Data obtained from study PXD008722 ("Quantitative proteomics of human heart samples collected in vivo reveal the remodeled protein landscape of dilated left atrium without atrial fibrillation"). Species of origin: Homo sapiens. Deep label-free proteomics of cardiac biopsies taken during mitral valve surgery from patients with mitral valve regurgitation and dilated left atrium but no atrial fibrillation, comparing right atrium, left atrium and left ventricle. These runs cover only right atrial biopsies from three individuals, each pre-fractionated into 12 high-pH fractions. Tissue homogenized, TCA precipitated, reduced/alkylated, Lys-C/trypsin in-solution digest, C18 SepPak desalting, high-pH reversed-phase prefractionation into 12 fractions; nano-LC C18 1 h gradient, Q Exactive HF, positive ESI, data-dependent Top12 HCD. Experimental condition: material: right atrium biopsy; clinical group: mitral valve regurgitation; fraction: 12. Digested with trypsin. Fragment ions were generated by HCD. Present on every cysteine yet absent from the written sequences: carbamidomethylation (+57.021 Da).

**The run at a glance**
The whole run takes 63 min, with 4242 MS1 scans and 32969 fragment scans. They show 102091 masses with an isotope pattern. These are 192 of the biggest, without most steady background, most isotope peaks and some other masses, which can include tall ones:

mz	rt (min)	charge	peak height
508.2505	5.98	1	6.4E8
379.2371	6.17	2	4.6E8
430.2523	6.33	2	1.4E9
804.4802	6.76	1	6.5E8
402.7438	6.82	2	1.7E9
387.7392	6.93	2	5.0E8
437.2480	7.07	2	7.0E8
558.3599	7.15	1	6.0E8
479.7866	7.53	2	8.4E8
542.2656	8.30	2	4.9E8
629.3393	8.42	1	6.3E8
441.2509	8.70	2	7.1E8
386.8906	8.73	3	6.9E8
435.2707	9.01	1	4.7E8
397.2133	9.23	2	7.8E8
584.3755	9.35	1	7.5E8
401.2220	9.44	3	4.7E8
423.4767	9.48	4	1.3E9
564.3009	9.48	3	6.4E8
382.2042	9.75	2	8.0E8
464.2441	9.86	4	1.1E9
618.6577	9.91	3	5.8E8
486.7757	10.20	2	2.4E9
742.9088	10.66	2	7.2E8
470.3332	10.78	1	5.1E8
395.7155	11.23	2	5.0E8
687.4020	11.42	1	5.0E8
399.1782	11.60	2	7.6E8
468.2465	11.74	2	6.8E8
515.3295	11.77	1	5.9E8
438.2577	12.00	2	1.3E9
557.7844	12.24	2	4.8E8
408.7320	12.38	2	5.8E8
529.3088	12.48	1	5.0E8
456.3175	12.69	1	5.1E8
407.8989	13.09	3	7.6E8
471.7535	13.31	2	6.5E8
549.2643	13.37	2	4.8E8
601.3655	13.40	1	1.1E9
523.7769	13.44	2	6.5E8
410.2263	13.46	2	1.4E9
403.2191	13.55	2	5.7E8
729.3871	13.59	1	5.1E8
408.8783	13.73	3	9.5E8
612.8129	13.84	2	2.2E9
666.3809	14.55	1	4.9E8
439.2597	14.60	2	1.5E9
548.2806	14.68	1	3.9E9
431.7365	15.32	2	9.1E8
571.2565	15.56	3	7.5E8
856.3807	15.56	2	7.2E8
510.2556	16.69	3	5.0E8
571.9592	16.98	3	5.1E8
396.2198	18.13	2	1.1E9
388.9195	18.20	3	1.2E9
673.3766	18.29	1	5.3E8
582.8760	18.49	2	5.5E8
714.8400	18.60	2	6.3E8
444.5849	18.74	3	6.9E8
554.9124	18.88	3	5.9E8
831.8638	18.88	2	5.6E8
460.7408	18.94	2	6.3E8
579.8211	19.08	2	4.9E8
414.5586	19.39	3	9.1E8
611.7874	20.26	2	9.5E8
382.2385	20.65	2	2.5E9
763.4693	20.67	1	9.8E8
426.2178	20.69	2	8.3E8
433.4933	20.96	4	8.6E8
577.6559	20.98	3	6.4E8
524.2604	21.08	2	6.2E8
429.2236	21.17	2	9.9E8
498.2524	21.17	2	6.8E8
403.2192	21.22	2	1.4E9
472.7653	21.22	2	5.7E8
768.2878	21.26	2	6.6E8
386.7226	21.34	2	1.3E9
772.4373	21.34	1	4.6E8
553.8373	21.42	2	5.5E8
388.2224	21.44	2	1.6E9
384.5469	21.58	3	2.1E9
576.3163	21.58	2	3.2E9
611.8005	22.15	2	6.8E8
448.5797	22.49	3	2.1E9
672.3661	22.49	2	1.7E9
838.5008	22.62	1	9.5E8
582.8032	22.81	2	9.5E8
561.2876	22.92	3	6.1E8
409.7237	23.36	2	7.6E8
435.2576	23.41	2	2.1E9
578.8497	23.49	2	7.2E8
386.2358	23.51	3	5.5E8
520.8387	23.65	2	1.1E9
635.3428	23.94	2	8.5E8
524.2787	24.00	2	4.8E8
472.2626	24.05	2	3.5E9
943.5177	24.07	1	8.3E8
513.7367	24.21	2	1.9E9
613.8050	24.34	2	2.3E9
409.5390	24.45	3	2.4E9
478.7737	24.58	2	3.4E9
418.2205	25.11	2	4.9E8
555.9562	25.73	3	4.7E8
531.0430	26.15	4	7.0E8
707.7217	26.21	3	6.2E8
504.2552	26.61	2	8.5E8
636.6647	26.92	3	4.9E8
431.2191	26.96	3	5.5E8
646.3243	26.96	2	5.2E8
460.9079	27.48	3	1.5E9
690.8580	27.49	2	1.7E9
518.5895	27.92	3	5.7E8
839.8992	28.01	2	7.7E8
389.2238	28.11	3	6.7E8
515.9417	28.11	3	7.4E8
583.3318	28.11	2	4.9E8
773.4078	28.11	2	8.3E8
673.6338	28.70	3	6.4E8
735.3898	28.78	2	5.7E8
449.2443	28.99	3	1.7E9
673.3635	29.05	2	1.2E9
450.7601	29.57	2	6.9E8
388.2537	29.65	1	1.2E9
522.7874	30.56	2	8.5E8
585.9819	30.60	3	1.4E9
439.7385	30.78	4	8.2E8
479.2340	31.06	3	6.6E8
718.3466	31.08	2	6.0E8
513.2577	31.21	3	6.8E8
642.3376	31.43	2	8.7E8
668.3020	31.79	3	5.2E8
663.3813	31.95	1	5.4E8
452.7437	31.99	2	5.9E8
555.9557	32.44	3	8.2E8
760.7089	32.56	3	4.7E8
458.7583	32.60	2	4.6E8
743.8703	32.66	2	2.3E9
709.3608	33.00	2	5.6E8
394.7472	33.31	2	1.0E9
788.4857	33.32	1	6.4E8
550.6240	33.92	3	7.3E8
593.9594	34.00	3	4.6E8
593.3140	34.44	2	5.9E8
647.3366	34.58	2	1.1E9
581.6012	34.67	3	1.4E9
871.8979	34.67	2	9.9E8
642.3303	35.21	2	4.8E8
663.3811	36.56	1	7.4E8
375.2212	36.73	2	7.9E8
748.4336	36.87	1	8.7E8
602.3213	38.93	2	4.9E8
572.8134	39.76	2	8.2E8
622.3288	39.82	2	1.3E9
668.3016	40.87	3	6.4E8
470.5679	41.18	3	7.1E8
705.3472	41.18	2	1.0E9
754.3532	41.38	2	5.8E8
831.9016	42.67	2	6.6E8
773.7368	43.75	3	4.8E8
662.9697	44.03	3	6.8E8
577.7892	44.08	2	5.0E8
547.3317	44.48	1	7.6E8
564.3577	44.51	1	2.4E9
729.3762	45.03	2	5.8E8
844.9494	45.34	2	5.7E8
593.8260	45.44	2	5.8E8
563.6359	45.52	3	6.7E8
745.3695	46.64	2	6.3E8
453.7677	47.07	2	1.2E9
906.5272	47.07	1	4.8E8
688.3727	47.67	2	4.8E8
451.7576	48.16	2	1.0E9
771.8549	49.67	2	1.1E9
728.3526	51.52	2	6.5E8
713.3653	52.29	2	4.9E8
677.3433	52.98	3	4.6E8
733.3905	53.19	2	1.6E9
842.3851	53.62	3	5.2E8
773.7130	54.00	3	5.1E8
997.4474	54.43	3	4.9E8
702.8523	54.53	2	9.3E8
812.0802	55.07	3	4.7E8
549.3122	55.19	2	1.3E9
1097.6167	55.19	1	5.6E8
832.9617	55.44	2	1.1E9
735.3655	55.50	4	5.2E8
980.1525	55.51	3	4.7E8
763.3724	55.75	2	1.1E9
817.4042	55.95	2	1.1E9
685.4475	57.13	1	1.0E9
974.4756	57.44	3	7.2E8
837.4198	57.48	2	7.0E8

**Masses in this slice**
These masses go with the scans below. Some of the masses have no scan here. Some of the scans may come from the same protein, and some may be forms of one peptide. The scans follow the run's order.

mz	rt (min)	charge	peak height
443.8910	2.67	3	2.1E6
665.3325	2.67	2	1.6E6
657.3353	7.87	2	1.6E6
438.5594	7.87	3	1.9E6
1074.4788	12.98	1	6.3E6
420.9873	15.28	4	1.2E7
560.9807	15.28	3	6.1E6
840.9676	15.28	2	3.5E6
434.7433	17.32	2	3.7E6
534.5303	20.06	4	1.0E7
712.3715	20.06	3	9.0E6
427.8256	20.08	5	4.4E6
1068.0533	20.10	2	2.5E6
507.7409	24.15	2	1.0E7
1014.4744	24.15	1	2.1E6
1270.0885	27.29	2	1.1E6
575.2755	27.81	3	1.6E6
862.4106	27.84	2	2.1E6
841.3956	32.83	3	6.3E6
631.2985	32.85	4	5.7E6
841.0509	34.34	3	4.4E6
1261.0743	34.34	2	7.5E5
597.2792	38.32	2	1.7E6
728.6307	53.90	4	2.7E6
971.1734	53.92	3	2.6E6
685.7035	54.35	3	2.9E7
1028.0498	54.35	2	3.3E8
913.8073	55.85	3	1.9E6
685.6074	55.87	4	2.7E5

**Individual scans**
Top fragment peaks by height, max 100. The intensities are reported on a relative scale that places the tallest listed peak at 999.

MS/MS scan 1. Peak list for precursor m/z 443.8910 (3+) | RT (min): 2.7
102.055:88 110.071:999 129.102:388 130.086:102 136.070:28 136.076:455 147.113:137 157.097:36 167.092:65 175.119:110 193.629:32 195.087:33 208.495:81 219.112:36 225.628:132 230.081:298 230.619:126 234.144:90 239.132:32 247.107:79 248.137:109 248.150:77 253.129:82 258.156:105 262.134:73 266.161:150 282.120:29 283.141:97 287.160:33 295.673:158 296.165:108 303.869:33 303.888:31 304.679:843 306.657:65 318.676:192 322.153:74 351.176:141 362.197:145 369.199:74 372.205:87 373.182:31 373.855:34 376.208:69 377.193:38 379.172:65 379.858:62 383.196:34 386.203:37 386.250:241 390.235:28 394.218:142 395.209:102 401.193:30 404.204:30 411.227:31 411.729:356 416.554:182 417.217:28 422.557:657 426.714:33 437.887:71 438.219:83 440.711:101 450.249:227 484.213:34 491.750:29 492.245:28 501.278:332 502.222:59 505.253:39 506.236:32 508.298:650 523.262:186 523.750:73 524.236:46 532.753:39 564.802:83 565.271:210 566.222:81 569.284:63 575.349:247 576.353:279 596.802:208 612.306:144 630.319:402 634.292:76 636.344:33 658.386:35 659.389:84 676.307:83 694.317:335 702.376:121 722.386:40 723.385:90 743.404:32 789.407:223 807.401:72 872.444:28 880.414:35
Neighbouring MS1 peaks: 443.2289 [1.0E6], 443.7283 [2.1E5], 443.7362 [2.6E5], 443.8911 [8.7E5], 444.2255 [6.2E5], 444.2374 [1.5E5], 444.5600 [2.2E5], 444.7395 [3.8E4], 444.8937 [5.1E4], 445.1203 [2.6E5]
Match: HKQELEDM[Oxidation]RK (confidence 99%)
Protein: Coiled-coil domain-containing protein 91 (CCDC91, Q7Z6B0)
Ion assignments: 110.071 [immonium H], 422.557 [precursor-CH4SO^3], 630.319 [y(5)-CH4SO], 129.102 [y(1)-H2O], 694.317 [y(5)], 501.278 [y(4)-CH4SO], 386.250 [y(3)-CH4SO], 450.249 [y(3)], 565.271 [y(4)], 596.802 [y(9)^2], 318.676 [b(5)^2], 523.262 [b(4)], 266.161 [b(2)], 394.218 [b(3)], 147.113 [y(1)], 225.628 [y(3)^2], 130.086 [y(1)-NH3], 440.711 [b(7)^2], 283.141 [y(4)^2], 102.055 [immonium E], 372.205 [y(6)-CH4SO^2], 438.219 [precursor-NH3^3], 676.307 [y(5)-H2O], 564.802 [y(9)-CH4SO^2], 253.129 [b(4)-H2O^2], 248.150 [b(2)-H2O], 262.134 [b(4)^2], 523.750 [y(8)-H2O^2], 807.401 [y(6)], 437.887 [precursor-H2O^3], 376.208 [b(3)-H2O], 524.236 [y(8)-NH3^2], 505.253 [b(4)-H2O], 532.753 [y(8)^2], 377.193 [b(3)-NH3], 386.203 [internal KQE], 880.414 [b(7)], 383.196 [b(6)^2], 636.344 [b(5)], 193.629 [y(3)-CH4SO^2], 506.236 [b(4)-NH3], 743.404 [y(6)-CH4SO], 404.204 [y(6)^2], 872.444 [y(7)-CH4SO]

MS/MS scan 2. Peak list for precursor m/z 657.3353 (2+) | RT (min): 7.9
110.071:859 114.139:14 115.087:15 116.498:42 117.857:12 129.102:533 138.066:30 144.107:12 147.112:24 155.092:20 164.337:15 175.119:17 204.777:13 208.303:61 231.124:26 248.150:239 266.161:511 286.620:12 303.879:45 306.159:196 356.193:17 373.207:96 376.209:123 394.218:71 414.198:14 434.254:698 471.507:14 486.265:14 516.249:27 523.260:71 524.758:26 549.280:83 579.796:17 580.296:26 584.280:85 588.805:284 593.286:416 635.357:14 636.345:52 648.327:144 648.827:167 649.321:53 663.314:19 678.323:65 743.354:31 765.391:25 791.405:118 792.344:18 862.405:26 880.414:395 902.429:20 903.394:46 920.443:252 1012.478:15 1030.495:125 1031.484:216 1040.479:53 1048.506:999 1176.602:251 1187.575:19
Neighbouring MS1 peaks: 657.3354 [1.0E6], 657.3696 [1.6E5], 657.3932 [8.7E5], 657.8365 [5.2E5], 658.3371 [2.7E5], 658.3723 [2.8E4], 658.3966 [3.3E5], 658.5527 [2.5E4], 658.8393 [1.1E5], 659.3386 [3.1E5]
Relative to scan 1, the neutral mass is about 16.00 Da lighter. Recurring here: that scan's b(2), b(3), b(4), b(5), b(7) and y(1). Shifted by that mass, divided by the ion's charge: scan 1's y(3) to 434.254, y(4) to 549.280, y(5) to 678.323, y(6) to 791.405, y(8)^2 to 524.758.
Match: HKQELEDMRK (confidence 99%)
Protein: Coiled-coil domain-containing protein 91 (CCDC91, Q7Z6B0)
Ion assignments: 1048.506 [y(8)], 110.071 [immonium H], 434.254 [y(3)], 129.102 [y(1)-H2O], 266.161 [b(2)], 880.414 [b(7)], 588.805 [y(9)^2], 920.443 [y(7)], 1176.602 [y(9)], 248.150 [b(2)-H2O], 1031.484 [y(8)-NH3], 648.827 [precursor-H2O^2 13C], 648.327 [precursor-H2O^2], 1030.495 [y(8)-H2O], 376.209 [b(3)-H2O], 791.405 [y(6)], 584.280 [b(9)^2], 549.280 [y(4)], 523.260 [b(4)], 394.218 [b(3)], 678.323 [y(5)], 636.345 [b(5)], 516.249 [y(8)-NH3^2], 580.296 [y(9)-NH3^2], 524.758 [y(8)^2], 862.405 [b(7)-H2O], 765.391 [b(6)], 147.112 [y(1)], 579.796 [y(9)-H2O^2]

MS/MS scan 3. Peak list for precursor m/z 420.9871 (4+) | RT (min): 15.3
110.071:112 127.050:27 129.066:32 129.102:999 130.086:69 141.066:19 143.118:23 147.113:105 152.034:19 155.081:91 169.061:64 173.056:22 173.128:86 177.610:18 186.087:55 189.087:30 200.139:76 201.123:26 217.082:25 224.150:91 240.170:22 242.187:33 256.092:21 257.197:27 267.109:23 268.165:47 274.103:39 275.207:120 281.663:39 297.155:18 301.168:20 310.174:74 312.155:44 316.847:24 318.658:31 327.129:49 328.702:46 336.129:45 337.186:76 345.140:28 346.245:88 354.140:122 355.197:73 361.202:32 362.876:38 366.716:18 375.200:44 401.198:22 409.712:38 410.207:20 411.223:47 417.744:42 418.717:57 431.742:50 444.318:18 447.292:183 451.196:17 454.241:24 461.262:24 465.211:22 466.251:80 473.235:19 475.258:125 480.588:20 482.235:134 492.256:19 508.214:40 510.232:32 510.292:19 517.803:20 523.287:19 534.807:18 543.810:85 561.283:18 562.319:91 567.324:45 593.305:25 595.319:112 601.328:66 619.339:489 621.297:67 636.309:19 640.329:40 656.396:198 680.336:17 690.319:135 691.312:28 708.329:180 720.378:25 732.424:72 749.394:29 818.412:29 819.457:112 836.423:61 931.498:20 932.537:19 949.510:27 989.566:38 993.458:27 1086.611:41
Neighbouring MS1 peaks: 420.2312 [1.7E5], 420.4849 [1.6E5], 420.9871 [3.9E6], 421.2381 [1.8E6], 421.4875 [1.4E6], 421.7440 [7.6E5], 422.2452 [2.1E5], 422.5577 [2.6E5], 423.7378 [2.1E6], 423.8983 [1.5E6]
Match: IKSEHPGLSIGDTAKK (confidence 99%)
Protein: High mobility group protein B2 (HMGB2, P26583)
Ion assignments: 129.102 [y(1)-H2O], 619.339 [y(6)], 447.292 [y(4)], 482.235 [internal KSEH], 475.258 [b(9)^2], 354.140 [internal SEH], 275.207 [y(2)], 819.457 [y(8)], 595.319 [b(5)], 110.071 [immonium H], 147.113 [y(1)], 562.319 [y(5)], 224.150 [y(4)^2], 346.245 [y(3)], 543.810 [y(11)^2], 466.251 [b(9)-H2O^2], 310.174 [y(6)^2], 355.197 [internal PGLS], 732.424 [y(7)], 130.086 [y(1)-NH3], 601.328 [y(6)-H2O], 431.742 [b(8)^2], 268.165 [internal PGL], 336.129 [internal SEH-H2O], 567.324 [a(5)], 375.200 [b(7)^2], 1086.611 [y(11)], 274.103 [internal GDT], 281.663 [y(5)^2], 362.876 [y(11)^3], 989.566 [y(10)], 242.187 [b(2)], 749.394 [b(7)], 345.140 [internal GDTA], 949.510 [b(9)], 257.197 [y(2)-H2O], 720.378 [y(14)^2], 256.092 [internal GDT-H2O], 301.168 [y(6)-H2O^2], 931.498 [b(9)-H2O], 480.588 [y(14)^3], 932.537 [y(9)], 523.287 [y(15)^3], 366.716 [y(7)^2], 534.807 [y(11)-H2O^2], 451.196 [internal SEHP]

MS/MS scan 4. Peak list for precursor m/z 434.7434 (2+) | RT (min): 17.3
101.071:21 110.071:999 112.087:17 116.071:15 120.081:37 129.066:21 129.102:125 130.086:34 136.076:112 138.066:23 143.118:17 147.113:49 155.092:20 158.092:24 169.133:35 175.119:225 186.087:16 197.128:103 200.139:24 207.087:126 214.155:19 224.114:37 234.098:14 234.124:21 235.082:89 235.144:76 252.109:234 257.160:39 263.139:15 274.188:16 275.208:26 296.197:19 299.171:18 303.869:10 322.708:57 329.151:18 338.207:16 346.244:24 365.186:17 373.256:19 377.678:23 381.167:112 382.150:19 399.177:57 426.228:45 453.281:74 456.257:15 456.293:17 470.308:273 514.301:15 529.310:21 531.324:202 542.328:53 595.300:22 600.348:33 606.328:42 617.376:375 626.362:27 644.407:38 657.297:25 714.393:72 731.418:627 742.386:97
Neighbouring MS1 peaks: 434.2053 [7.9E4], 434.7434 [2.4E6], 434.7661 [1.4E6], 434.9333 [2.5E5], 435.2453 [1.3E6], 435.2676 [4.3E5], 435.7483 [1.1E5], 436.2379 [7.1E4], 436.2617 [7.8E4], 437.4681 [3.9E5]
Match: HNFPVVR (confidence 99%)
Protein: Cardiac-enriched FHL2-interacting protein (CEFIP, Q711Q0)
Ion assignments: 110.071 [immonium H], 731.418 [y(6)], 617.376 [y(5)], 470.308 [y(4)], 252.109 [b(2)], 175.119 [y(1)], 381.167 [b(3)-H2O], 197.128 [internal PV], 235.082 [b(2)-NH3], 453.281 [y(4)-NH3], 714.393 [y(6)-NH3], 399.177 [b(3)], 426.228 [precursor-NH3^2], 257.160 [y(2)-NH3], 224.114 [a(2)], 120.081 [immonium F], 169.133 [internal PV-CO], 600.348 [y(5)-NH3], 158.092 [y(1)-NH3], 595.300 [b(5)], 382.150 [b(3)-NH3], 296.197 [internal PVV], 373.256 [y(3)], 112.087 [immonium R-NH3], 274.188 [y(2)], 234.098 [b(2)-H2O]

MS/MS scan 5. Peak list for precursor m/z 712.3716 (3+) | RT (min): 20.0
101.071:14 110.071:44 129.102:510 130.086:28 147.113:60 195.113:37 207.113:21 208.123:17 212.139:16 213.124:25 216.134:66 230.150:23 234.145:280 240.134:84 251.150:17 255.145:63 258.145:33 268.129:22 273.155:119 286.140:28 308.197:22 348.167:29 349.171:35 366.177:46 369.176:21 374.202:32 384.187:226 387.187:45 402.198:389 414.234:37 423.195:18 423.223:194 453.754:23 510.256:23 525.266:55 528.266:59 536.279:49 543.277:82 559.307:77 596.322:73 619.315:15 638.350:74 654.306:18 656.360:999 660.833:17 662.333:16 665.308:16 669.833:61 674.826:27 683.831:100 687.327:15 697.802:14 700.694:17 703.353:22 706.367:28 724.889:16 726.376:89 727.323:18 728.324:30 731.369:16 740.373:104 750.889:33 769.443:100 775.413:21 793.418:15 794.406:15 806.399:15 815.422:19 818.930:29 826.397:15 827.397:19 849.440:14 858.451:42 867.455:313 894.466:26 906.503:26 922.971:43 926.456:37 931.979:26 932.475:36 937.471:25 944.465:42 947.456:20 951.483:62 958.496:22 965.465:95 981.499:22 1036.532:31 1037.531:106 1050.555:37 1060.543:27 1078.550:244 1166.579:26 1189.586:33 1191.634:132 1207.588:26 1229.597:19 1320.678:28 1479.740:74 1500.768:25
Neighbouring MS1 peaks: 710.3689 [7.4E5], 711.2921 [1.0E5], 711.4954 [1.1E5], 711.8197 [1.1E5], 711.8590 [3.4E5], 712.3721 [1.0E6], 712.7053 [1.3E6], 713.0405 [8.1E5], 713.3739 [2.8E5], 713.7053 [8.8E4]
Match: GSKEPSTKEPSTHIPPLDSK (confidence 99%)
Protein: Protein phosphatase 1 regulatory subunit 1A (PPP1R1A, Q13522)
Ion assignments: 656.360 [y(6)], 129.102 [y(1)-H2O], 402.198 [b(4)], 867.455 [y(16)^2], 234.145 [y(2)], 384.187 [b(4)-H2O], 423.223 [internal PPLD], 1191.634 [y(11)], 273.155 [b(3)], 740.373 [b(14)^2], 769.443 [y(7)], 683.831 [b(13)^2], 240.134 [internal KE-H2O], 543.277 [internal PSTKE], 559.307 [y(5)], 638.350 [y(6)-H2O], 1479.740 [b(14)], 596.322 [y(11)^2], 216.134 [y(2)-H2O], 255.145 [b(3)-H2O], 951.483 [b(18)^2], 147.113 [y(1)], 536.279 [internal PSTHI], 110.071 [immonium H], 922.971 [y(17)-H2O^2], 858.451 [y(16)-H2O^2], 944.465 [b(9)], 926.456 [b(9)-H2O], 414.234 [internal PSTK], 195.113 [internal PP], 932.475 [y(17)^2 13C], 349.171 [y(3)], 258.145 [internal KE], 374.202 [a(4)], 818.930 [y(15)^2], 1320.678 [y(12)], 286.140 [internal PST], 130.086 [y(1)-NH3], 706.367 [precursor-H2O^3], 674.826 [b(13)-H2O^2], 931.979 [y(17)^2], 906.503 [y(8)], 510.256 [internal PPLDS], 230.150 [internal TK], 453.754 [y(8)^2], 308.197 [internal IPP], 268.129 [internal PST-H2O], 775.413 [y(14)^2], 815.422 [b(8)], 1229.597 [b(12)], 423.195 [internal PSTH], 251.150 [internal HI], 212.139 [internal TK-H2O], 724.889 [y(13)^2], 731.369 [b(14)-H2O^2], 687.327 [b(7)]

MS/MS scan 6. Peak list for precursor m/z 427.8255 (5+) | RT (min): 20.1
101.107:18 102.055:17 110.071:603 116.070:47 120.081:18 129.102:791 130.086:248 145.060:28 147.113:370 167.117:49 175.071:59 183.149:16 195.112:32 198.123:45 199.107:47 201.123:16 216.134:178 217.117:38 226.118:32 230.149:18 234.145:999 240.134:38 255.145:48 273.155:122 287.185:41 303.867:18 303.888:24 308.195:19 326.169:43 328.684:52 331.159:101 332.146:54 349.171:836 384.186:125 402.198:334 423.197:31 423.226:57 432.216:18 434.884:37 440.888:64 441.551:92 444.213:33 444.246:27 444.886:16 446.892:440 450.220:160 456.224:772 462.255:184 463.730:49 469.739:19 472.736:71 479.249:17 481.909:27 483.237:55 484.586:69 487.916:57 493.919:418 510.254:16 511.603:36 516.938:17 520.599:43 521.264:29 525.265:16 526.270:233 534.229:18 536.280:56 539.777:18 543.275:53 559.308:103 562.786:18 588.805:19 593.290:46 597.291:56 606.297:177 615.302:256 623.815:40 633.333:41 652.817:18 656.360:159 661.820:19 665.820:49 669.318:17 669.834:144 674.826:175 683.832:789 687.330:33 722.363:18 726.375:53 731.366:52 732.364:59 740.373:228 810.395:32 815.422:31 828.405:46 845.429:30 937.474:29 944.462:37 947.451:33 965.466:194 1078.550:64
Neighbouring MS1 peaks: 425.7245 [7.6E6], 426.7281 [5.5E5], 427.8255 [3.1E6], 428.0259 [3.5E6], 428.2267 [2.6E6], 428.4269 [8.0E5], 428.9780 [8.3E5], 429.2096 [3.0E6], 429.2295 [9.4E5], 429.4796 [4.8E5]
Same neutral mass as scan 5, in a different charge state and at about the same time. The peaks in common include that scan's b(9), b(13)^2, b(14)^2, y(1), y(2), y(3), y(5) and y(6).
Match: GSKEPSTKEPSTHIPPLDSK (confidence 99%)
Protein: Protein phosphatase 1 regulatory subunit 1A (PPP1R1A, Q13522)
Ion assignments: 234.145 [y(2)], 349.171 [y(3)], 129.102 [y(1)-H2O], 683.832 [b(13)^2], 456.224 [b(13)^3], 110.071 [immonium H], 493.919 [b(14)^3], 147.113 [y(1)], 402.198 [b(4)], 615.302 [b(12)^2], 130.086 [y(1)-NH3], 526.270 [b(15)^3], 740.373 [b(14)^2], 462.255 [y(4)], 216.134 [y(2)-H2O], 606.297 [b(12)-H2O^2], 674.826 [b(13)-H2O^2], 656.360 [y(6)], 384.186 [b(4)-H2O], 273.155 [b(3)], 559.308 [y(5)], 331.159 [y(3)-H2O], 472.736 [b(9)^2], 423.226 [internal PPLD], 536.280 [internal PSTHI], 332.146 [y(3)-NH3], 543.275 [internal PSTKE], 328.684 [y(6)^2], 731.366 [b(14)-H2O^2], 463.730 [b(9)-H2O^2], 167.117 [internal PP-CO], 255.145 [b(3)-H2O], 326.169 [internal PLD], 633.333 [internal PSTHIP], 217.117 [y(2)-NH3], 944.462 [b(9)], 687.330 [b(7)], 195.112 [internal PP], 423.197 [internal PSTH], 815.422 [b(8)], 521.264 [b(10)^2], 145.060 [b(2)], 444.246 [y(4)-H2O], 308.195 [internal IPP], 101.107 [immonium K], 230.149 [internal TK], 669.318 [b(7)-H2O], 102.055 [immonium E], 510.254 [internal PPLDS]

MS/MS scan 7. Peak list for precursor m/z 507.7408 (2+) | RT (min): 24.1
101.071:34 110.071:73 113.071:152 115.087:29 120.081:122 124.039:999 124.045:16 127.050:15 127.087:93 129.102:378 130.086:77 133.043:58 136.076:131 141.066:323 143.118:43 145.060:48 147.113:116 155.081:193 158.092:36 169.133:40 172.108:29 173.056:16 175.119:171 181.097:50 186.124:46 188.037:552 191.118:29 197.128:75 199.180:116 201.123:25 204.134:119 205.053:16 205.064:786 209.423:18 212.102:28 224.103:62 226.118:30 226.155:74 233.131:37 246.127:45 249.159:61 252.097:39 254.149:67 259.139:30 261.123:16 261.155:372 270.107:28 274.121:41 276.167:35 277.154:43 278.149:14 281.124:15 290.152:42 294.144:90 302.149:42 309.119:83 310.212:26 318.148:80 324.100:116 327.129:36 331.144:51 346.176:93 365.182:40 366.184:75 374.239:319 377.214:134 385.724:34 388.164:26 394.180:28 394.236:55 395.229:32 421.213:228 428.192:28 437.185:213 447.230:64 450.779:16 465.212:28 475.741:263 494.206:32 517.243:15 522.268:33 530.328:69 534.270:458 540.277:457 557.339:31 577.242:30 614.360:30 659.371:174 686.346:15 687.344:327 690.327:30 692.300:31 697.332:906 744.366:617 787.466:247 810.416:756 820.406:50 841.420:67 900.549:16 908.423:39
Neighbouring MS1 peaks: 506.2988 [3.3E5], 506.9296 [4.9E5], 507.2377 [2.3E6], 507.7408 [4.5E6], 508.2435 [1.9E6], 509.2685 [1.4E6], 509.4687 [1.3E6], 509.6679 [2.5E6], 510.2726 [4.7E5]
Match: GM[Oxidation]IYCLGGK (confidence 99%)
Protein: Kelch-like protein 41 (KLHL41, O60662)
Ion assignments: 697.332 [y(6)], 205.064 [b(2)], 810.416 [y(7)], 534.270 [y(5)], 129.102 [y(1)-H2O], 261.155 [y(3)], 141.066 [b(2)-CH4SO], 374.239 [y(4)], 475.741 [precursor-CH4SO^2], 437.185 [internal IYC], 136.076 [immonium Y], 204.134 [y(2)], 147.113 [y(1)], 318.148 [b(3)], 130.086 [y(1)-NH3], 254.149 [b(3)-CH4SO], 133.043 [immonium C(cam)], 331.144 [internal CLG], 186.124 [y(2)-H2O], 290.152 [a(3)], 494.206 [internal YCLG], 577.242 [b(5)-CH4SO], 690.327 [b(6)-CH4SO], 388.164 [internal CLGG], 517.243 [y(5)-NH3]

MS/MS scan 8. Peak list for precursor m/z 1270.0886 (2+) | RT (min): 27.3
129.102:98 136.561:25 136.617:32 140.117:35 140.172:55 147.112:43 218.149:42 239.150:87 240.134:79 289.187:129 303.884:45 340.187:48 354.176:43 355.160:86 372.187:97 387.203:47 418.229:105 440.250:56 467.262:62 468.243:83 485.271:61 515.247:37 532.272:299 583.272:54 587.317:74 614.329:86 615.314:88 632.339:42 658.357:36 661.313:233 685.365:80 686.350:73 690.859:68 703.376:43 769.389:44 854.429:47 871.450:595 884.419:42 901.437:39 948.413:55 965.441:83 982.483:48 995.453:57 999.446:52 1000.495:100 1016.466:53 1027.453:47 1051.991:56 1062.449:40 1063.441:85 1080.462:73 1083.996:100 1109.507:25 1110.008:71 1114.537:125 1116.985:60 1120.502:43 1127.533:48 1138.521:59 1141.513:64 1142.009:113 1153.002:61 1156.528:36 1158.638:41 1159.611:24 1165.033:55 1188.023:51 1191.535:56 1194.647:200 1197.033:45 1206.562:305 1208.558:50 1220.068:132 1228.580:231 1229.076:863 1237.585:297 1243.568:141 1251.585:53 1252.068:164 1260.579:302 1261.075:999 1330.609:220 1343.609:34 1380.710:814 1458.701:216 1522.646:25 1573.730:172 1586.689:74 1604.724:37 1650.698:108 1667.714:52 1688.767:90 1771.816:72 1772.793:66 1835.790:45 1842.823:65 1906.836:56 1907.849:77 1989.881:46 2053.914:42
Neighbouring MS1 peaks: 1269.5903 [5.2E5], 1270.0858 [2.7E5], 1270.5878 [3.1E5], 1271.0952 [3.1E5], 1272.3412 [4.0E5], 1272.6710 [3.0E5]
Match: QKDIFAM[Oxidation]DDKSENEPIENEAAK at M+1 (confidence 99%)
Protein: Succinate--CoA ligase [GDP-forming] subunit beta, mitochondrial (SUCLG2, Q96I99)
Ion assignments: 1261.075 [precursor-NH3^2], 871.450 [y(8)], 1260.579 [precursor-H2O^2], 532.272 [y(5)], 1237.585 [precursor-CH4SO^2], 661.313 [y(6)], 1330.609 [y(12)], 1458.701 [y(13)], 1573.730 [y(14)], 1243.568 [y(11)], 289.187 [y(3)], 1114.537 [y(10)], 1142.009 [y(20)^2 13C], 1650.698 [b(14)-NH3], 418.229 [y(4)], 1083.996 [y(19)^2], 1000.495 [y(9)], 129.102 [y(1)-H2O], 372.187 [b(3)], 1688.767 [y(15)], 615.314 [b(5)-NH3], 239.150 [b(2)-H2O], 614.329 [b(5)-H2O], 355.160 [b(3)-NH3], 1063.441 [b(9)-NH3], 965.441 [b(8)], 468.243 [b(4)-NH3], 685.365 [b(6)-H2O], 240.134 [b(2)-NH3], 1907.849 [y(17) 13C], 686.350 [b(6)-NH3], 1080.462 [b(9)], 1110.008 [y(20)-CH4SO^2 13C], 1842.823 [y(17)-CH4SO], 1141.513 [y(20)^2], 467.262 [b(4)-H2O], 485.271 [b(4)], 1116.985 [b(19)-NH3^2], 995.453 [y(18)-CH4SO^2], 1906.836 [y(17)], 1051.991 [y(19)-CH4SO^2], 1191.535 [b(10)-NH3], 948.413 [b(8)-NH3], 583.272 [internal PIENE], 1016.466 [b(9)-CH4SO], 1667.714 [b(14)], 1188.023 [b(21)-NH3^2], 1208.558 [b(10)], 340.187 [internal EPI], 982.483 [y(9)-H2O], 854.429 [y(8)-NH3], 1027.453 [y(18)^2], 1989.881 [b(17)-NH3], 1835.790 [y(16)], 1197.033 [y(21)-NH3^2], 354.176 [b(3)-H2O], 703.376 [b(6)], 147.112 [y(1)], 2053.914 [y(18)], 218.149 [y(2)], 632.339 [b(5)], 1062.449 [b(9)-H2O], 901.437 [b(8)-CH4SO], 515.247 [y(5)-NH3], 1109.507 [y(20)-CH4SO^2]

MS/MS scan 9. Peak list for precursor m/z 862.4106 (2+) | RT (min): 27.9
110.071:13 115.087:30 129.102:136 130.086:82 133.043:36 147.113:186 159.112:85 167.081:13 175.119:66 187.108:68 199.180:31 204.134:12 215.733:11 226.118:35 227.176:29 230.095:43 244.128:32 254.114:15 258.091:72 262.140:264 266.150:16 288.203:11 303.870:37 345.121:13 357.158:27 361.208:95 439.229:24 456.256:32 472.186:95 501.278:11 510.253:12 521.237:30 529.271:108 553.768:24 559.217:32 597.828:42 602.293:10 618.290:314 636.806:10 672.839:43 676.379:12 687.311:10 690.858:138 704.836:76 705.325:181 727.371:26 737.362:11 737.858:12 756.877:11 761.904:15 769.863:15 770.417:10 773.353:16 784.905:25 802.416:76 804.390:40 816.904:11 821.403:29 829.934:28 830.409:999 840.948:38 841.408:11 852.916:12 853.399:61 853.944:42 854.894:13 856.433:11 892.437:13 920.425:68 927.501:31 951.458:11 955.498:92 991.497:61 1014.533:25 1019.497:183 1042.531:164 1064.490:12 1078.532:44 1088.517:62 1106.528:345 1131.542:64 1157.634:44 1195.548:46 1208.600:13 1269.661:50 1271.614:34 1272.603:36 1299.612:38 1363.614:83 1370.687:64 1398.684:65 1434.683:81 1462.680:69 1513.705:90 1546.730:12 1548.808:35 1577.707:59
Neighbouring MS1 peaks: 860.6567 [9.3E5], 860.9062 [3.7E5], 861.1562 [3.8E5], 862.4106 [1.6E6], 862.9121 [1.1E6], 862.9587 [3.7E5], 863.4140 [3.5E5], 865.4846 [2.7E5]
Match: SVEGRPM[Oxidation]FVSPCVDK (confidence 99%)
Protein: Spliceosome associated factor 3, U4/U6 recycling protein (SART3, Q15020)
Ion assignments: 830.409 [precursor-CH4SO^2], 1106.528 [b(10)], 618.290 [y(5)], 262.140 [y(2)], 147.113 [y(1)], 1019.497 [b(9)], 705.325 [y(6)], 1042.531 [b(10)-CH4SO], 129.102 [y(1)-H2O], 529.271 [b(5)], 472.186 [internal PCVD], 361.208 [y(3)], 955.498 [b(9)-CH4SO], 1513.705 [b(14)-CH4SO], 159.112 [a(2)], 1363.614 [b(12)], 130.086 [y(1)-NH3], 1434.683 [a(13)], 704.836 [y(12)^2], 258.091 [internal PC], 1462.680 [b(13)], 187.108 [b(2)], 920.425 [b(8)], 1398.684 [b(13)-CH4SO], 1131.542 [y(10)-CH4SO], 1088.517 [b(10)-H2O], 991.497 [a(9)], 853.399 [precursor-H2O^2], 1577.707 [b(14)], 1195.548 [y(10)], 1078.532 [a(10)], 672.839 [y(12)-CH4SO^2], 230.095 [internal PC-CO], 804.390 [y(7)], 1299.612 [b(12)-CH4SO], 133.043 [immonium C(cam)], 244.128 [y(2)-H2O], 521.237 [y(4)], 357.158 [internal PCV], 553.768 [b(10)^2], 773.353 [b(7)], 345.121 [internal SPC], 892.437 [a(8)], 510.253 [b(9)^2], 951.458 [y(8)], 501.278 [a(5)], 856.433 [b(8)-CH4SO], 602.293 [b(11)^2], 687.311 [y(6)-H2O]

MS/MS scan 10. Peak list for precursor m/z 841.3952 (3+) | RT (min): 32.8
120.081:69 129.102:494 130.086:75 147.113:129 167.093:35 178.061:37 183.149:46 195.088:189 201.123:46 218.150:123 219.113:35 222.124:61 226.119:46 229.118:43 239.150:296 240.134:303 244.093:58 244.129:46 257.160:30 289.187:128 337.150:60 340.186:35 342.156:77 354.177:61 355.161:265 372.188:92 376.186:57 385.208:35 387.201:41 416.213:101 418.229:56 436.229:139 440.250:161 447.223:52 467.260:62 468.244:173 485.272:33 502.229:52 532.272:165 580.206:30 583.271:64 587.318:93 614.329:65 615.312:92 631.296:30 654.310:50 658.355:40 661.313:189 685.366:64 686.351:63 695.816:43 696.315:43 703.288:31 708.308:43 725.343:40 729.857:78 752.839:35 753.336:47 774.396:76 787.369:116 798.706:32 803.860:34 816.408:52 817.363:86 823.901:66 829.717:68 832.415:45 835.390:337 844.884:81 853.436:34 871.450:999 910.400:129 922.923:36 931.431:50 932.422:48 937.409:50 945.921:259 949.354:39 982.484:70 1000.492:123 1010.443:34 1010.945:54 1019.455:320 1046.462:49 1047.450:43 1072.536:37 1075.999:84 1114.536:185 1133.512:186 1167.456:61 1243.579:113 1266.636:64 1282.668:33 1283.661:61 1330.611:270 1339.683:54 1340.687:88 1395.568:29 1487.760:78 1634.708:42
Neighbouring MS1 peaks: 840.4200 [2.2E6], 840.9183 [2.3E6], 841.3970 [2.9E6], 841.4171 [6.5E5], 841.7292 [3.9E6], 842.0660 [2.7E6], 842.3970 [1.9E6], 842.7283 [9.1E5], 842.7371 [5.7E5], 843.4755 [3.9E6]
Match: QKDIFAMDDKSENEPIENEAAK (confidence 99%)
Protein: Succinate--CoA ligase [GDP-forming] subunit beta, mitochondrial (SUCLG2, Q96I99)
Ion assignments: 871.450 [y(8)], 129.102 [y(1)-H2O], 835.390 [precursor-H2O^3], 1019.455 [y(18)^2], 240.134 [b(2)-NH3], 239.150 [b(2)-H2O], 1330.611 [y(12)], 355.161 [b(3)-NH3], 945.921 [y(17)^2], 661.313 [y(6)], 1133.512 [y(20)^2], 1114.536 [y(10)], 468.244 [b(4)-NH3], 532.272 [y(5)], 436.229 [y(8)^2], 910.400 [y(16)^2], 147.113 [y(1)], 289.187 [y(3)], 218.150 [y(2)], 1000.492 [y(9)], 787.369 [y(14)^2], 1243.579 [y(11)], 372.188 [b(3)], 615.312 [b(5)-NH3], 817.363 [b(14)-H2O^2], 1075.999 [y(19)^2], 844.884 [y(15)^2], 729.857 [y(13)^2], 774.396 [y(7)], 130.086 [y(1)-NH3], 982.484 [y(9)-H2O], 120.081 [b(2)-H2O^2], 614.329 [b(5)-H2O], 583.271 [internal PIENE], 685.366 [b(6)-H2O], 686.351 [b(6)-NH3], 467.260 [b(4)-H2O], 354.177 [b(3)-H2O], 244.093 [internal EN], 376.186 [internal DIF], 418.229 [y(4)], 1010.945 [y(18)-NH3^2], 816.408 [b(7)-H2O], 447.223 [internal DIFA], 931.431 [b(16)^2], 937.409 [y(17)-NH3^2], 654.310 [internal PIENEA], 1046.462 [b(9)-H2O], 932.422 [b(8)-NH3], 753.336 [b(13)-NH3^2], 244.129 [internal KD], 201.123 [y(2)-NH3], 1047.450 [b(9)-NH3], 696.315 [b(12)-NH3^2], 695.816 [b(12)-H2O^2], 229.118 [internal DI], 1634.708 [b(14)-NH3], 922.923 [b(16)-NH3^2], 340.186 [internal EPI], 219.113 [internal FA], 752.839 [b(13)-H2O^2], 1010.443 [y(18)-H2O^2], 853.436 [y(8)-H2O], 485.272 [b(4)], 798.706 [y(21)^3], 257.160 [b(2)], 631.296 [b(11)-H2O^2]

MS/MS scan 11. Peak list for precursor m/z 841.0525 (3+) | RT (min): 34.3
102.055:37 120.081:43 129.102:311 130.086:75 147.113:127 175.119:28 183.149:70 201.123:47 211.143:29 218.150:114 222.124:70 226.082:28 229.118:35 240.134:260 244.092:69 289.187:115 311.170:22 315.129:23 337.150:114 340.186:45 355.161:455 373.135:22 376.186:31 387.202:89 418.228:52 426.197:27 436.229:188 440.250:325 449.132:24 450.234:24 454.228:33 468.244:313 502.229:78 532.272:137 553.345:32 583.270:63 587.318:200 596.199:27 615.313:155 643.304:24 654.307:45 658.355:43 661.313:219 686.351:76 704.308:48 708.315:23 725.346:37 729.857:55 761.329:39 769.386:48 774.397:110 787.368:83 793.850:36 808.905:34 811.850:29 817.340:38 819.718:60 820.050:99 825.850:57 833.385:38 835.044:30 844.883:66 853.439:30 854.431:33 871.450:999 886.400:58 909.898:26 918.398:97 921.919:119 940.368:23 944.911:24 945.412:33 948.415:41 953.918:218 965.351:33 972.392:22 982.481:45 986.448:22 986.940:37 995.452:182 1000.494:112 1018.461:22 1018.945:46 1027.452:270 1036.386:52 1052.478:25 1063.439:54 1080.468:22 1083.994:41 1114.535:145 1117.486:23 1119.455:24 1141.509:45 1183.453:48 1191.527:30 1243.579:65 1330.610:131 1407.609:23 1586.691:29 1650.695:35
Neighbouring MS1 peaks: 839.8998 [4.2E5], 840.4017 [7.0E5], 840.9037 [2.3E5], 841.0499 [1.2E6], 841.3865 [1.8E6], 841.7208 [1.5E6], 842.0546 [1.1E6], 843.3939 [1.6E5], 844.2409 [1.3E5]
Compared with scan 10, this peptide measures about 1.03 Da lighter. The peaks in common include scan 10's y(8)^2, y(9), y(10), y(11), y(12), y(13)^2, y(14)^2 and y(15)^2.
Match: [Gln->pyro-Glu]-QKDIFAM[Oxidation]DDKSENEPIENEAAK (confidence 99%)
Protein: Succinate--CoA ligase [GDP-forming] subunit beta, mitochondrial (SUCLG2, Q96I99)
Ion assignments: 871.450 [y(8)], 355.161 [b(3)], 440.250 [a(4)], 468.244 [b(4)], 129.102 [y(1)-H2O], 1027.452 [y(18)^2], 240.134 [b(2)], 661.313 [y(6)], 953.918 [y(17)^2], 587.318 [a(5)], 436.229 [y(8)^2], 995.452 [y(18)-CH4SO^2], 615.313 [b(5)], 1114.535 [y(10)], 532.272 [y(5)], 1330.610 [y(12)], 147.113 [y(1)], 921.919 [b(16)-H2O^2], 289.187 [y(3)], 218.150 [y(2)], 337.150 [b(3)-H2O], 1000.494 [y(9)], 774.397 [y(7)], 820.050 [precursor-CH4SO^3 13C], 918.398 [y(16)^2], 787.368 [y(14)^2], 686.351 [b(6)], 130.086 [y(1)-NH3], 222.124 [b(2)-H2O], 183.149 [internal PI-CO], 244.092 [internal EN], 844.883 [y(15)^2], 1243.579 [y(11)], 583.270 [internal PIENE], 819.718 [precursor-CH4SO^3], 886.400 [y(16)-CH4SO^2], 825.850 [b(14)^2], 729.857 [y(13)^2], 1063.439 [b(9)], 418.228 [y(4)], 704.308 [b(12)^2], 769.386 [b(7)-CH4SO], 201.123 [y(2)-NH3], 1018.945 [y(18)-NH3^2], 654.307 [internal PIENEA], 340.186 [internal EPI], 1141.509 [y(20)^2], 982.481 [y(9)-H2O], 120.081 [immonium F], 658.355 [a(6)], 1083.994 [y(19)^2], 948.415 [b(8)], 761.329 [b(13)^2], 817.340 [b(14)-NH3^2], 833.385 [b(7)], 102.055 [immonium E], 1650.695 [b(14)], 229.118 [internal DI], 945.412 [y(17)-NH3^2], 854.431 [y(8)-NH3], 454.228 [internal NEPI], 376.186 [internal DIF], 1191.527 [b(10)], 835.044 [precursor-H2O^3], 853.439 [y(8)-H2O], 211.143 [internal PI], 1586.691 [b(14)-CH4SO], 226.082 [internal EN-H2O], 450.234 [b(4)-H2O], 643.304 [y(6)-H2O], 944.911 [y(17)-H2O^2], 449.132 [internal AM[Oxidation]DD], 315.129 [internal NEA], 1407.609 [b(12)], 373.135 [internal ENE]

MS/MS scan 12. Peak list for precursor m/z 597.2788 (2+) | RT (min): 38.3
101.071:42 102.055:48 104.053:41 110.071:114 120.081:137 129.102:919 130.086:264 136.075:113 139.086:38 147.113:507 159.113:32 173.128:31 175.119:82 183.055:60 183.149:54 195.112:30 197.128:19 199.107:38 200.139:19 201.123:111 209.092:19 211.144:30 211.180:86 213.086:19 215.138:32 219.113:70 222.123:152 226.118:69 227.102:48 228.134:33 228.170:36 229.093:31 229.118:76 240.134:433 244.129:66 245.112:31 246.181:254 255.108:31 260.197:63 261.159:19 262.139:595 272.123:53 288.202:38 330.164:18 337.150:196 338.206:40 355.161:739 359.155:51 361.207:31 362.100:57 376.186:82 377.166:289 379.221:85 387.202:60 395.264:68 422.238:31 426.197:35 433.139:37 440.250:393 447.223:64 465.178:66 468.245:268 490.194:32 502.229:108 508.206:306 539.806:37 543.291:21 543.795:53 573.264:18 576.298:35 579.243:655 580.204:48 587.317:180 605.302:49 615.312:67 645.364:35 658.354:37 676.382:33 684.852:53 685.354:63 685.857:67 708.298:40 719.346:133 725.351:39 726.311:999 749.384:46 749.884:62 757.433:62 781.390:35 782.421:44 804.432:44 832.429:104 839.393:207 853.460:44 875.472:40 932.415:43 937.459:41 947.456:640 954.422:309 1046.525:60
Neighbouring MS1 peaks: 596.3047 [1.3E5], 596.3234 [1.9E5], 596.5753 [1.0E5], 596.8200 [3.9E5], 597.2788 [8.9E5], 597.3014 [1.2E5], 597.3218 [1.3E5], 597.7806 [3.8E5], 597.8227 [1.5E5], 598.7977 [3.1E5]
Compared with scan 11, the neutral mass is about 1327.59 Da lighter. Shared peaks include scan 11's b(2), b(3), b(4), b(5) and y(1).
Match: [Gln->pyro-Glu]-QKDIFAMDDK (confidence 99%)
Protein: Succinate--CoA ligase [GDP-forming] subunit beta, mitochondrial (SUCLG2, Q96I99)
Ion assignments: 726.311 [y(6)], 129.102 [y(1)-H2O], 355.161 [b(3)], 579.243 [y(5)], 262.139 [y(2)], 147.113 [y(1)], 240.134 [b(2)], 440.250 [a(4)], 954.422 [y(8)], 508.206 [y(4)], 377.166 [y(3)], 468.245 [b(4)], 130.086 [y(1)-NH3], 839.393 [y(7)], 337.150 [b(3)-H2O], 587.317 [a(5)], 222.123 [b(2)-H2O], 120.081 [immonium F], 201.123 [internal DI-CO], 376.186 [internal DIF], 229.118 [internal DI], 219.113 [internal FA], 615.312 [b(5)], 244.129 [y(2)-H2O], 465.178 [internal FAMD], 447.223 [internal DIFA], 362.100 [internal MDD], 359.155 [y(3)-H2O], 932.415 [b(8)], 101.071 [immonium Q], 104.053 [immonium M], 708.298 [y(6)-H2O], 433.139 [internal AMDD], 490.194 [y(4)-H2O], 245.112 [y(2)-NH3], 261.159 [internal IF]
Probable co-eluting peptide: DRFSVNLDVK (2+, m/z 596.82): 246.181 [y(2)], 361.207 [y(3)], 605.302 [b(5)], 719.346 [b(6)], 832.429 [b(7)], 947.456 [b(8)], 1046.525 [b(9)]

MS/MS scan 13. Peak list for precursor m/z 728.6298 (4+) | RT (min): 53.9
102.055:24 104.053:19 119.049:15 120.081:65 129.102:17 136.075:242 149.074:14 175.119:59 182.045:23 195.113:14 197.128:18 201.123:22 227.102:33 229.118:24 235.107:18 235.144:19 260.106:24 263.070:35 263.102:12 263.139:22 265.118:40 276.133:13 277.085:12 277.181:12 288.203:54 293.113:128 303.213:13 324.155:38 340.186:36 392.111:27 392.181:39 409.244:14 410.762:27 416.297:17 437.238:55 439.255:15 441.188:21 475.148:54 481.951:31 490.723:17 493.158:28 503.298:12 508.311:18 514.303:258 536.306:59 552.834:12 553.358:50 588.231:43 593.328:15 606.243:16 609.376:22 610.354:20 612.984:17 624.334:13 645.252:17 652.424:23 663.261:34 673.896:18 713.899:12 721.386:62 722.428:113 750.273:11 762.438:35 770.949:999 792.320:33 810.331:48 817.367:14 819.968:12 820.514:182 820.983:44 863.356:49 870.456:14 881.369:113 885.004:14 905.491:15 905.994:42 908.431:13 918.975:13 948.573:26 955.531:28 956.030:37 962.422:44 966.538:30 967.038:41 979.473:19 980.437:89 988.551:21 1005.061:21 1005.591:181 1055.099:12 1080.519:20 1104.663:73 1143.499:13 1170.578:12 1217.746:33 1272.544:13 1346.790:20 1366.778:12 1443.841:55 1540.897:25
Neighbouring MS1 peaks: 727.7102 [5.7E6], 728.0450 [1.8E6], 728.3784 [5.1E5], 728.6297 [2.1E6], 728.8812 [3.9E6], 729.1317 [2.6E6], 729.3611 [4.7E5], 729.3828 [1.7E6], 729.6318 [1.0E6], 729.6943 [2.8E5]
Match: DM[Oxidation]ETIGFAVYEVPPELVGQPAVHLKR (confidence 99%)
Protein: Calpain-1 catalytic subunit (CAPN1, P07384)
Ion assignments: 770.949 [y(14)^2], 514.303 [y(14)^3], 136.075 [immonium Y], 820.514 [y(7)], 1005.591 [y(9)], 293.113 [internal YE], 722.428 [y(13)^2], 881.369 [b(8)], 980.437 [b(9)], 1104.663 [y(10)], 120.081 [immonium F], 175.119 [y(1)], 536.306 [internal PPELV], 1443.841 [y(13)], 437.238 [internal PPEL], 475.148 [b(4)-H2O], 553.358 [y(4)], 863.356 [b(8)-H2O], 810.331 [b(7)], 962.422 [b(9)-H2O], 588.231 [b(5)-H2O], 967.038 [y(17)^2 13C], 265.118 [internal YE-CO], 392.181 [internal VYE], 324.155 [internal PPE], 340.186 [internal PEL], 762.438 [y(14)-NH3^2], 263.070 [b(2)], 663.261 [b(6)], 792.320 [b(7)-H2O], 1217.746 [y(11)], 227.102 [internal PE], 481.951 [y(13)^3], 966.538 [y(17)^2], 493.158 [b(4)], 392.111 [b(3)], 410.762 [y(7)^2], 948.573 [y(8)], 1540.897 [y(14)], 102.055 [immonium E], 229.118 [internal EV], 652.424 [y(5)], 263.139 [internal VY], 609.376 [y(11)^2], 201.123 [internal EV-CO], 1346.790 [y(12)], 104.053 [immonium M], 235.144 [internal VY-CO], 673.896 [y(12)^2], 197.128 [internal VP], 416.297 [y(3)], 645.252 [b(6)-H2O], 606.243 [b(5)], 593.328 [internal PPELVG], 439.255 [internal PELV], 195.113 [internal PP], 817.367 [b(8)-CH4SO], 885.004 [y(16)^2], 276.133 [internal GFA], 303.213 [y(2)], 1143.499 [b(10)], 1272.544 [b(11)], 624.334 [internal PELVGQ], 503.298 [y(9)^2], 552.834 [y(10)^2], 277.181 [y(4)^2], 277.085 [internal M[Oxidation]E]

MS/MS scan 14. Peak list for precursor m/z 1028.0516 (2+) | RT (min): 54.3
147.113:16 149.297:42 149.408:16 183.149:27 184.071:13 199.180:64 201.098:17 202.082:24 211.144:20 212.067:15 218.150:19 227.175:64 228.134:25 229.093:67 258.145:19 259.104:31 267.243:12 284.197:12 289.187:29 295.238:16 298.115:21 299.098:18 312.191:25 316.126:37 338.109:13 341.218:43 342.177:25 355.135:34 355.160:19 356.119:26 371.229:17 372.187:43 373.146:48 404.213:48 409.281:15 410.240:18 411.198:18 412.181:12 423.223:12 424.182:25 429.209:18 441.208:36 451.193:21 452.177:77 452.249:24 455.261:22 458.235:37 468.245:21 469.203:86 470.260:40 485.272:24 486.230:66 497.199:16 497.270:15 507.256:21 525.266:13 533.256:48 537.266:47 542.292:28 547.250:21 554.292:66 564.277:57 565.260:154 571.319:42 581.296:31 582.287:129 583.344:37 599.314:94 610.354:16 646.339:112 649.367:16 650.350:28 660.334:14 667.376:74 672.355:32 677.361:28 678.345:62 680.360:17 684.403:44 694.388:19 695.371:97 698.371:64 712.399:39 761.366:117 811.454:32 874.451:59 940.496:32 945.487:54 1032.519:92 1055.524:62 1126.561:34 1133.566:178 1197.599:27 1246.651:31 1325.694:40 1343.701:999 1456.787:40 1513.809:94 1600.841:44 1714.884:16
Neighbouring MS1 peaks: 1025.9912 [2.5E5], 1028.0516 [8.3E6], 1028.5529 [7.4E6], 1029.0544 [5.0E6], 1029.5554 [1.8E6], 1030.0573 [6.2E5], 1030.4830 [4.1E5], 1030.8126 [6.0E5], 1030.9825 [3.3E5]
Match: ILNNSGLPITSAIDLEDAAK (confidence 99%)
Protein: Succinate--CoA ligase [GDP-forming] subunit beta, mitochondrial (SUCLG2, Q96I99)
Ion assignments: 1343.701 [y(13)], 1133.566 [y(11)], 582.287 [b(6)-NH3], 761.366 [y(7)], 646.339 [y(6)], 695.371 [b(7)-NH3], 1513.809 [y(15)], 599.314 [b(6)], 1032.519 [y(10)], 229.093 [internal NN], 227.175 [b(2)], 199.180 [a(2)], 874.451 [y(8)], 945.487 [y(9)], 533.256 [y(5)], 404.213 [y(4)], 373.146 [internal NNSG], 1600.841 [y(16)], 684.403 [a(7)], 372.187 [internal NSGL], 341.218 [b(3)], 571.319 [a(6)], 470.260 [internal PITSA], 1456.787 [y(14)], 1325.694 [y(13)-H2O], 712.399 [b(7)], 316.126 [internal NNS], 583.344 [internal PITSAI], 672.355 [y(13)^2], 259.104 [internal NSG], 1246.651 [y(12)], 289.187 [y(3)], 542.292 [b(5)], 183.149 [internal LP-CO], 342.177 [internal LNN], 228.134 [internal LN], 312.191 [internal PIT], 202.082 [internal NS], 455.261 [b(4)], 298.115 [internal NNS-H2O], 211.144 [internal LP], 694.388 [b(7)-H2O], 218.150 [y(2)], 258.145 [internal SGL], 429.209 [internal LNNS], 201.098 [internal NN-CO], 1714.884 [y(17)], 147.113 [y(1)], 525.266 [b(5)-NH3], 184.071 [internal NS-H2O]

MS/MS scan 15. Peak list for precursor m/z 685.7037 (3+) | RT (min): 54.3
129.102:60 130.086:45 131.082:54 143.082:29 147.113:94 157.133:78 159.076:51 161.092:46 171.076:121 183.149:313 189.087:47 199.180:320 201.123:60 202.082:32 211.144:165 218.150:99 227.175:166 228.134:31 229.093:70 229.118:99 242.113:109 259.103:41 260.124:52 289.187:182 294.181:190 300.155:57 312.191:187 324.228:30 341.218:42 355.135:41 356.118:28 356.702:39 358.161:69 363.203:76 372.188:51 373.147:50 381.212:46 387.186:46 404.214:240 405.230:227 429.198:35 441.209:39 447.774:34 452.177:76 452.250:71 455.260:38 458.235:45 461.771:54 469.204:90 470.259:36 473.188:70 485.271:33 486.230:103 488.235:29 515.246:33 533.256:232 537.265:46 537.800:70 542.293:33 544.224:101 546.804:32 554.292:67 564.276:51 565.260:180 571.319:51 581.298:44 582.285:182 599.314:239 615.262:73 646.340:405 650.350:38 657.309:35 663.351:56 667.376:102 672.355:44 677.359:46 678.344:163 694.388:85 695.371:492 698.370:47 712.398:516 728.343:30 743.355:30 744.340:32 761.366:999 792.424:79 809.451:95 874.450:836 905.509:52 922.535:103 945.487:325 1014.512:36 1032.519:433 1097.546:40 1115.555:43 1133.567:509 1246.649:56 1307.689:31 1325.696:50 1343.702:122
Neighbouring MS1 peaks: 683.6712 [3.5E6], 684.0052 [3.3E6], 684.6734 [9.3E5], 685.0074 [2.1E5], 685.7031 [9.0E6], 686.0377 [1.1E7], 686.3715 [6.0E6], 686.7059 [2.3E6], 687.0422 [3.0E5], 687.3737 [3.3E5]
The same neutral mass as scan 14, in a different charge state and at about the same time. Recurring here: that scan's y(7), y(8), y(9), y(10), y(11), y(12), y(13) and y(13)^2.
Match: ILNNSGLPITSAIDLEDAAK (confidence 99%)
Protein: Succinate--CoA ligase [GDP-forming] subunit beta, mitochondrial (SUCLG2, Q96I99)
Ion assignments: 761.366 [y(7)], 874.450 [y(8)], 712.398 [b(7)], 1133.567 [y(11)], 695.371 [b(7)-NH3], 1032.519 [y(10)], 646.340 [y(6)], 945.487 [y(9)], 199.180 [a(2)], 183.149 [internal LP-CO], 404.214 [y(4)], 599.314 [b(6)], 533.256 [y(5)], 294.181 [internal PIT-H2O], 312.191 [internal PIT], 582.285 [b(6)-NH3], 289.187 [y(3)], 227.175 [b(2)], 211.144 [internal LP], 1343.702 [y(13)], 171.076 [internal TS-H2O], 242.113 [internal TSA-H2O], 922.535 [b(9)], 229.118 [internal ID], 218.150 [y(2)], 809.451 [b(8)], 147.113 [y(1)], 694.388 [b(7)-H2O], 792.424 [b(8)-NH3], 229.093 [internal NN], 473.188 [internal DLED], 358.161 [internal DLE], 129.102 [y(1)-H2O], 201.123 [y(2)-NH3], 300.155 [internal AID], 663.351 [y(13)-H2O^2], 1246.649 [y(12)], 131.082 [internal SA-CO], 905.509 [b(9)-NH3], 260.124 [internal TSA], 372.188 [internal NSGL], 571.319 [a(6)], 159.076 [internal SA], 1325.696 [y(13)-H2O], 373.147 [internal NNSG], 189.087 [internal TS], 387.186 [y(4)-NH3], 161.092 [internal TS-CO], 130.086 [y(1)-NH3], 581.298 [b(6)-H2O], 672.355 [y(13)^2], 1115.555 [y(11)-H2O], 341.218 [b(3)], 259.103 [internal NSG], 455.260 [b(4)], 470.259 [internal PITSA], 1014.512 [y(10)-H2O], 429.198 [internal LEDA], 542.293 [b(5)], 515.246 [y(5)-H2O], 202.082 [internal NS], 744.340 [y(7)-NH3], 228.134 [internal LN], 324.228 [internal LPI], 743.355 [y(7)-H2O], 143.082 [internal AA]

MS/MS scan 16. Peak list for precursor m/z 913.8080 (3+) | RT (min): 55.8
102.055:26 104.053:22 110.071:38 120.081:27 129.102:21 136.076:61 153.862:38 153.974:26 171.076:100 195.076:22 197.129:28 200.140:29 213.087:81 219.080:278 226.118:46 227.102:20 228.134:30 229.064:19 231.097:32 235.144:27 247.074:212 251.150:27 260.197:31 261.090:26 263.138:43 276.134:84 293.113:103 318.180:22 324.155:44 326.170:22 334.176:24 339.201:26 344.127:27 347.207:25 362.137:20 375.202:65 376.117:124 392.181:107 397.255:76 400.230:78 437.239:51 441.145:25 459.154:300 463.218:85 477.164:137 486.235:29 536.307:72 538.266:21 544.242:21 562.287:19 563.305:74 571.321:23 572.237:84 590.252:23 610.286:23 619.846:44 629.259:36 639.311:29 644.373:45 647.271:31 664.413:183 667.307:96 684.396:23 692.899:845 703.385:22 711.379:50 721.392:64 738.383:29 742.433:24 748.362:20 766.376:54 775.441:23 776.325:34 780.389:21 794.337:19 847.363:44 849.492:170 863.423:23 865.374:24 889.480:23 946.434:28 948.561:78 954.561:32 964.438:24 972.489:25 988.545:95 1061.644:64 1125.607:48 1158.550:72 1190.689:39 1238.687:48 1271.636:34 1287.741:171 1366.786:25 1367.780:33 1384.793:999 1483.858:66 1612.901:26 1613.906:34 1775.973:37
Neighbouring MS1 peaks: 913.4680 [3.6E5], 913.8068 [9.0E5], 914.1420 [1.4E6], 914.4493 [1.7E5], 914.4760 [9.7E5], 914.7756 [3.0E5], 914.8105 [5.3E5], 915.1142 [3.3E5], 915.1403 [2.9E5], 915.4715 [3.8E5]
Match: DMETIGFAVYEVPPELVGQPAVHLK (confidence 99%)
Protein: Calpain-1 catalytic subunit (CAPN1, P07384)
Ion assignments: 1384.793 [y(13)], 692.899 [y(13)^2], 459.154 [b(4)-H2O], 219.080 [a(2)], 247.074 [b(2)], 664.413 [y(6)], 1287.741 [y(12)], 849.492 [y(8)], 477.164 [b(4)], 376.117 [b(3)], 392.181 [internal VYE], 293.113 [internal YE], 463.218 [internal AVYE], 276.134 [internal GFA], 572.237 [b(5)-H2O], 213.087 [internal ET-H2O], 948.561 [y(9)], 397.255 [y(3)], 536.307 [internal PPELV], 1483.858 [y(14)], 375.202 [internal GFAV], 1061.644 [y(10)], 136.076 [immonium Y], 437.239 [internal PPEL], 226.118 [internal QP], 644.373 [y(12)^2], 324.155 [internal PPE], 847.363 [b(8)-H2O], 263.138 [internal VY], 1190.689 [y(11)], 110.071 [immonium H], 1775.973 [y(16)], 629.259 [b(6)-H2O], 1613.906 [y(15) 13C], 776.325 [b(7)-H2O], 1367.780 [y(13)-H2O 13C], 231.097 [internal ET], 647.271 [b(6)], 260.197 [y(2)], 946.434 [b(9)-H2O], 197.129 [internal VP], 344.127 [internal MET-H2O], 251.150 [internal HL], 120.081 [immonium F], 235.144 [internal VY-CO], 1612.901 [y(15)], 261.090 [internal ME], 102.055 [immonium E], 1366.786 [y(13)-H2O], 865.374 [b(8)], 742.433 [y(14)^2], 964.438 [b(9)], 334.176 [internal AVY], 775.441 [y(7)-NH3], 590.252 [b(5)], 318.180 [internal IGF], 104.053 [immonium M], 326.170 [internal EVP], 129.102 [y(1)-H2O], 227.102 [internal PE], 362.137 [internal MET], 229.064 [b(2)-H2O], 794.337 [b(7)]

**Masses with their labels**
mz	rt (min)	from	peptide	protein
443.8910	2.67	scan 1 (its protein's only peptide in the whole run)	HKQELEDM[Oxidation]RK	CCDC91 (rests on one peptide)
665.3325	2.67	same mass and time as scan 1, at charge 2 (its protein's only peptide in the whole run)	HKQELEDM[Oxidation]RK	CCDC91 (rests on one peptide)
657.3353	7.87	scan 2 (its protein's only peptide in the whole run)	HKQELEDMRK	CCDC91 (rests on one peptide)
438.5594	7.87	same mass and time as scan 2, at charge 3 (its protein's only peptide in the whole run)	HKQELEDMRK	CCDC91 (rests on one peptide)
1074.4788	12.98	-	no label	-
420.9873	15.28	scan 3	IKSEHPGLSIGDTAKK	HMGB2
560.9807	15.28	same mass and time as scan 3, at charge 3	IKSEHPGLSIGDTAKK	HMGB2
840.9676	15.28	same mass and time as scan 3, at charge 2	IKSEHPGLSIGDTAKK	HMGB2
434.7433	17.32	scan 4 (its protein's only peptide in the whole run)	HNFPVVR	CEFIP (rests on one peptide)
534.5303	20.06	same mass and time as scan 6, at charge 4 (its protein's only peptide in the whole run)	GSKEPSTKEPSTHIPPLDSK	PPP1R1A (rests on one peptide)
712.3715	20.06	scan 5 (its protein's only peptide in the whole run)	GSKEPSTKEPSTHIPPLDSK	PPP1R1A (rests on one peptide)
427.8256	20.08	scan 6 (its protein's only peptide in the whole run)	GSKEPSTKEPSTHIPPLDSK	PPP1R1A (rests on one peptide)
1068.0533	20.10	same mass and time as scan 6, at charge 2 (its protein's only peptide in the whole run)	GSKEPSTKEPSTHIPPLDSK	PPP1R1A (rests on one peptide)
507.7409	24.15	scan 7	GM[Oxidation]IYCLGGK	KLHL41
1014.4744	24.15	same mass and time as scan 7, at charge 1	GM[Oxidation]IYCLGGK	KLHL41
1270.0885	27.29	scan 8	QKDIFAM[Oxidation]DDKSENEPIENEAAK at M+1	SUCLG2
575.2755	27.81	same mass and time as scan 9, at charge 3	SVEGRPM[Oxidation]FVSPCVDK	SART3
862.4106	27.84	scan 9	SVEGRPM[Oxidation]FVSPCVDK	SART3
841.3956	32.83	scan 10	QKDIFAMDDKSENEPIENEAAK	SUCLG2
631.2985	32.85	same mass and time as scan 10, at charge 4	QKDIFAMDDKSENEPIENEAAK	SUCLG2
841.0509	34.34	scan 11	[Gln->pyro-Glu]-QKDIFAM[Oxidation]DDKSENEPIENEAAK	SUCLG2
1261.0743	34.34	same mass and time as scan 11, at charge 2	[Gln->pyro-Glu]-QKDIFAM[Oxidation]DDKSENEPIENEAAK	SUCLG2
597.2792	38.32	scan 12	[Gln->pyro-Glu]-QKDIFAMDDK	SUCLG2
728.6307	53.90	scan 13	DM[Oxidation]ETIGFAVYEVPPELVGQPAVHLKR	CAPN1
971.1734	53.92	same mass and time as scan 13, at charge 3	DM[Oxidation]ETIGFAVYEVPPELVGQPAVHLKR	CAPN1
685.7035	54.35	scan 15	ILNNSGLPITSAIDLEDAAK	SUCLG2
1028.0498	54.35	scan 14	ILNNSGLPITSAIDLEDAAK	SUCLG2
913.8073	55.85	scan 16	DMETIGFAVYEVPPELVGQPAVHLK	CAPN1
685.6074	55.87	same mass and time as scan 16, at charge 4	DMETIGFAVYEVPPELVGQPAVHLK	CAPN1

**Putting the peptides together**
- Scans 8, 10, 11, 12, 14 and 15: 3 peptides of Succinate--CoA ligase [GDP-forming] subunit beta, mitochondrial (SUCLG2, Q96I99). These scans cover residues 270-291 and 404-423 of its 432 residues.
- Scans 13 and 16: 2 peptides of Calpain-1 catalytic subunit (CAPN1, P07384). These scans cover residues 437-462 of its 714 residues.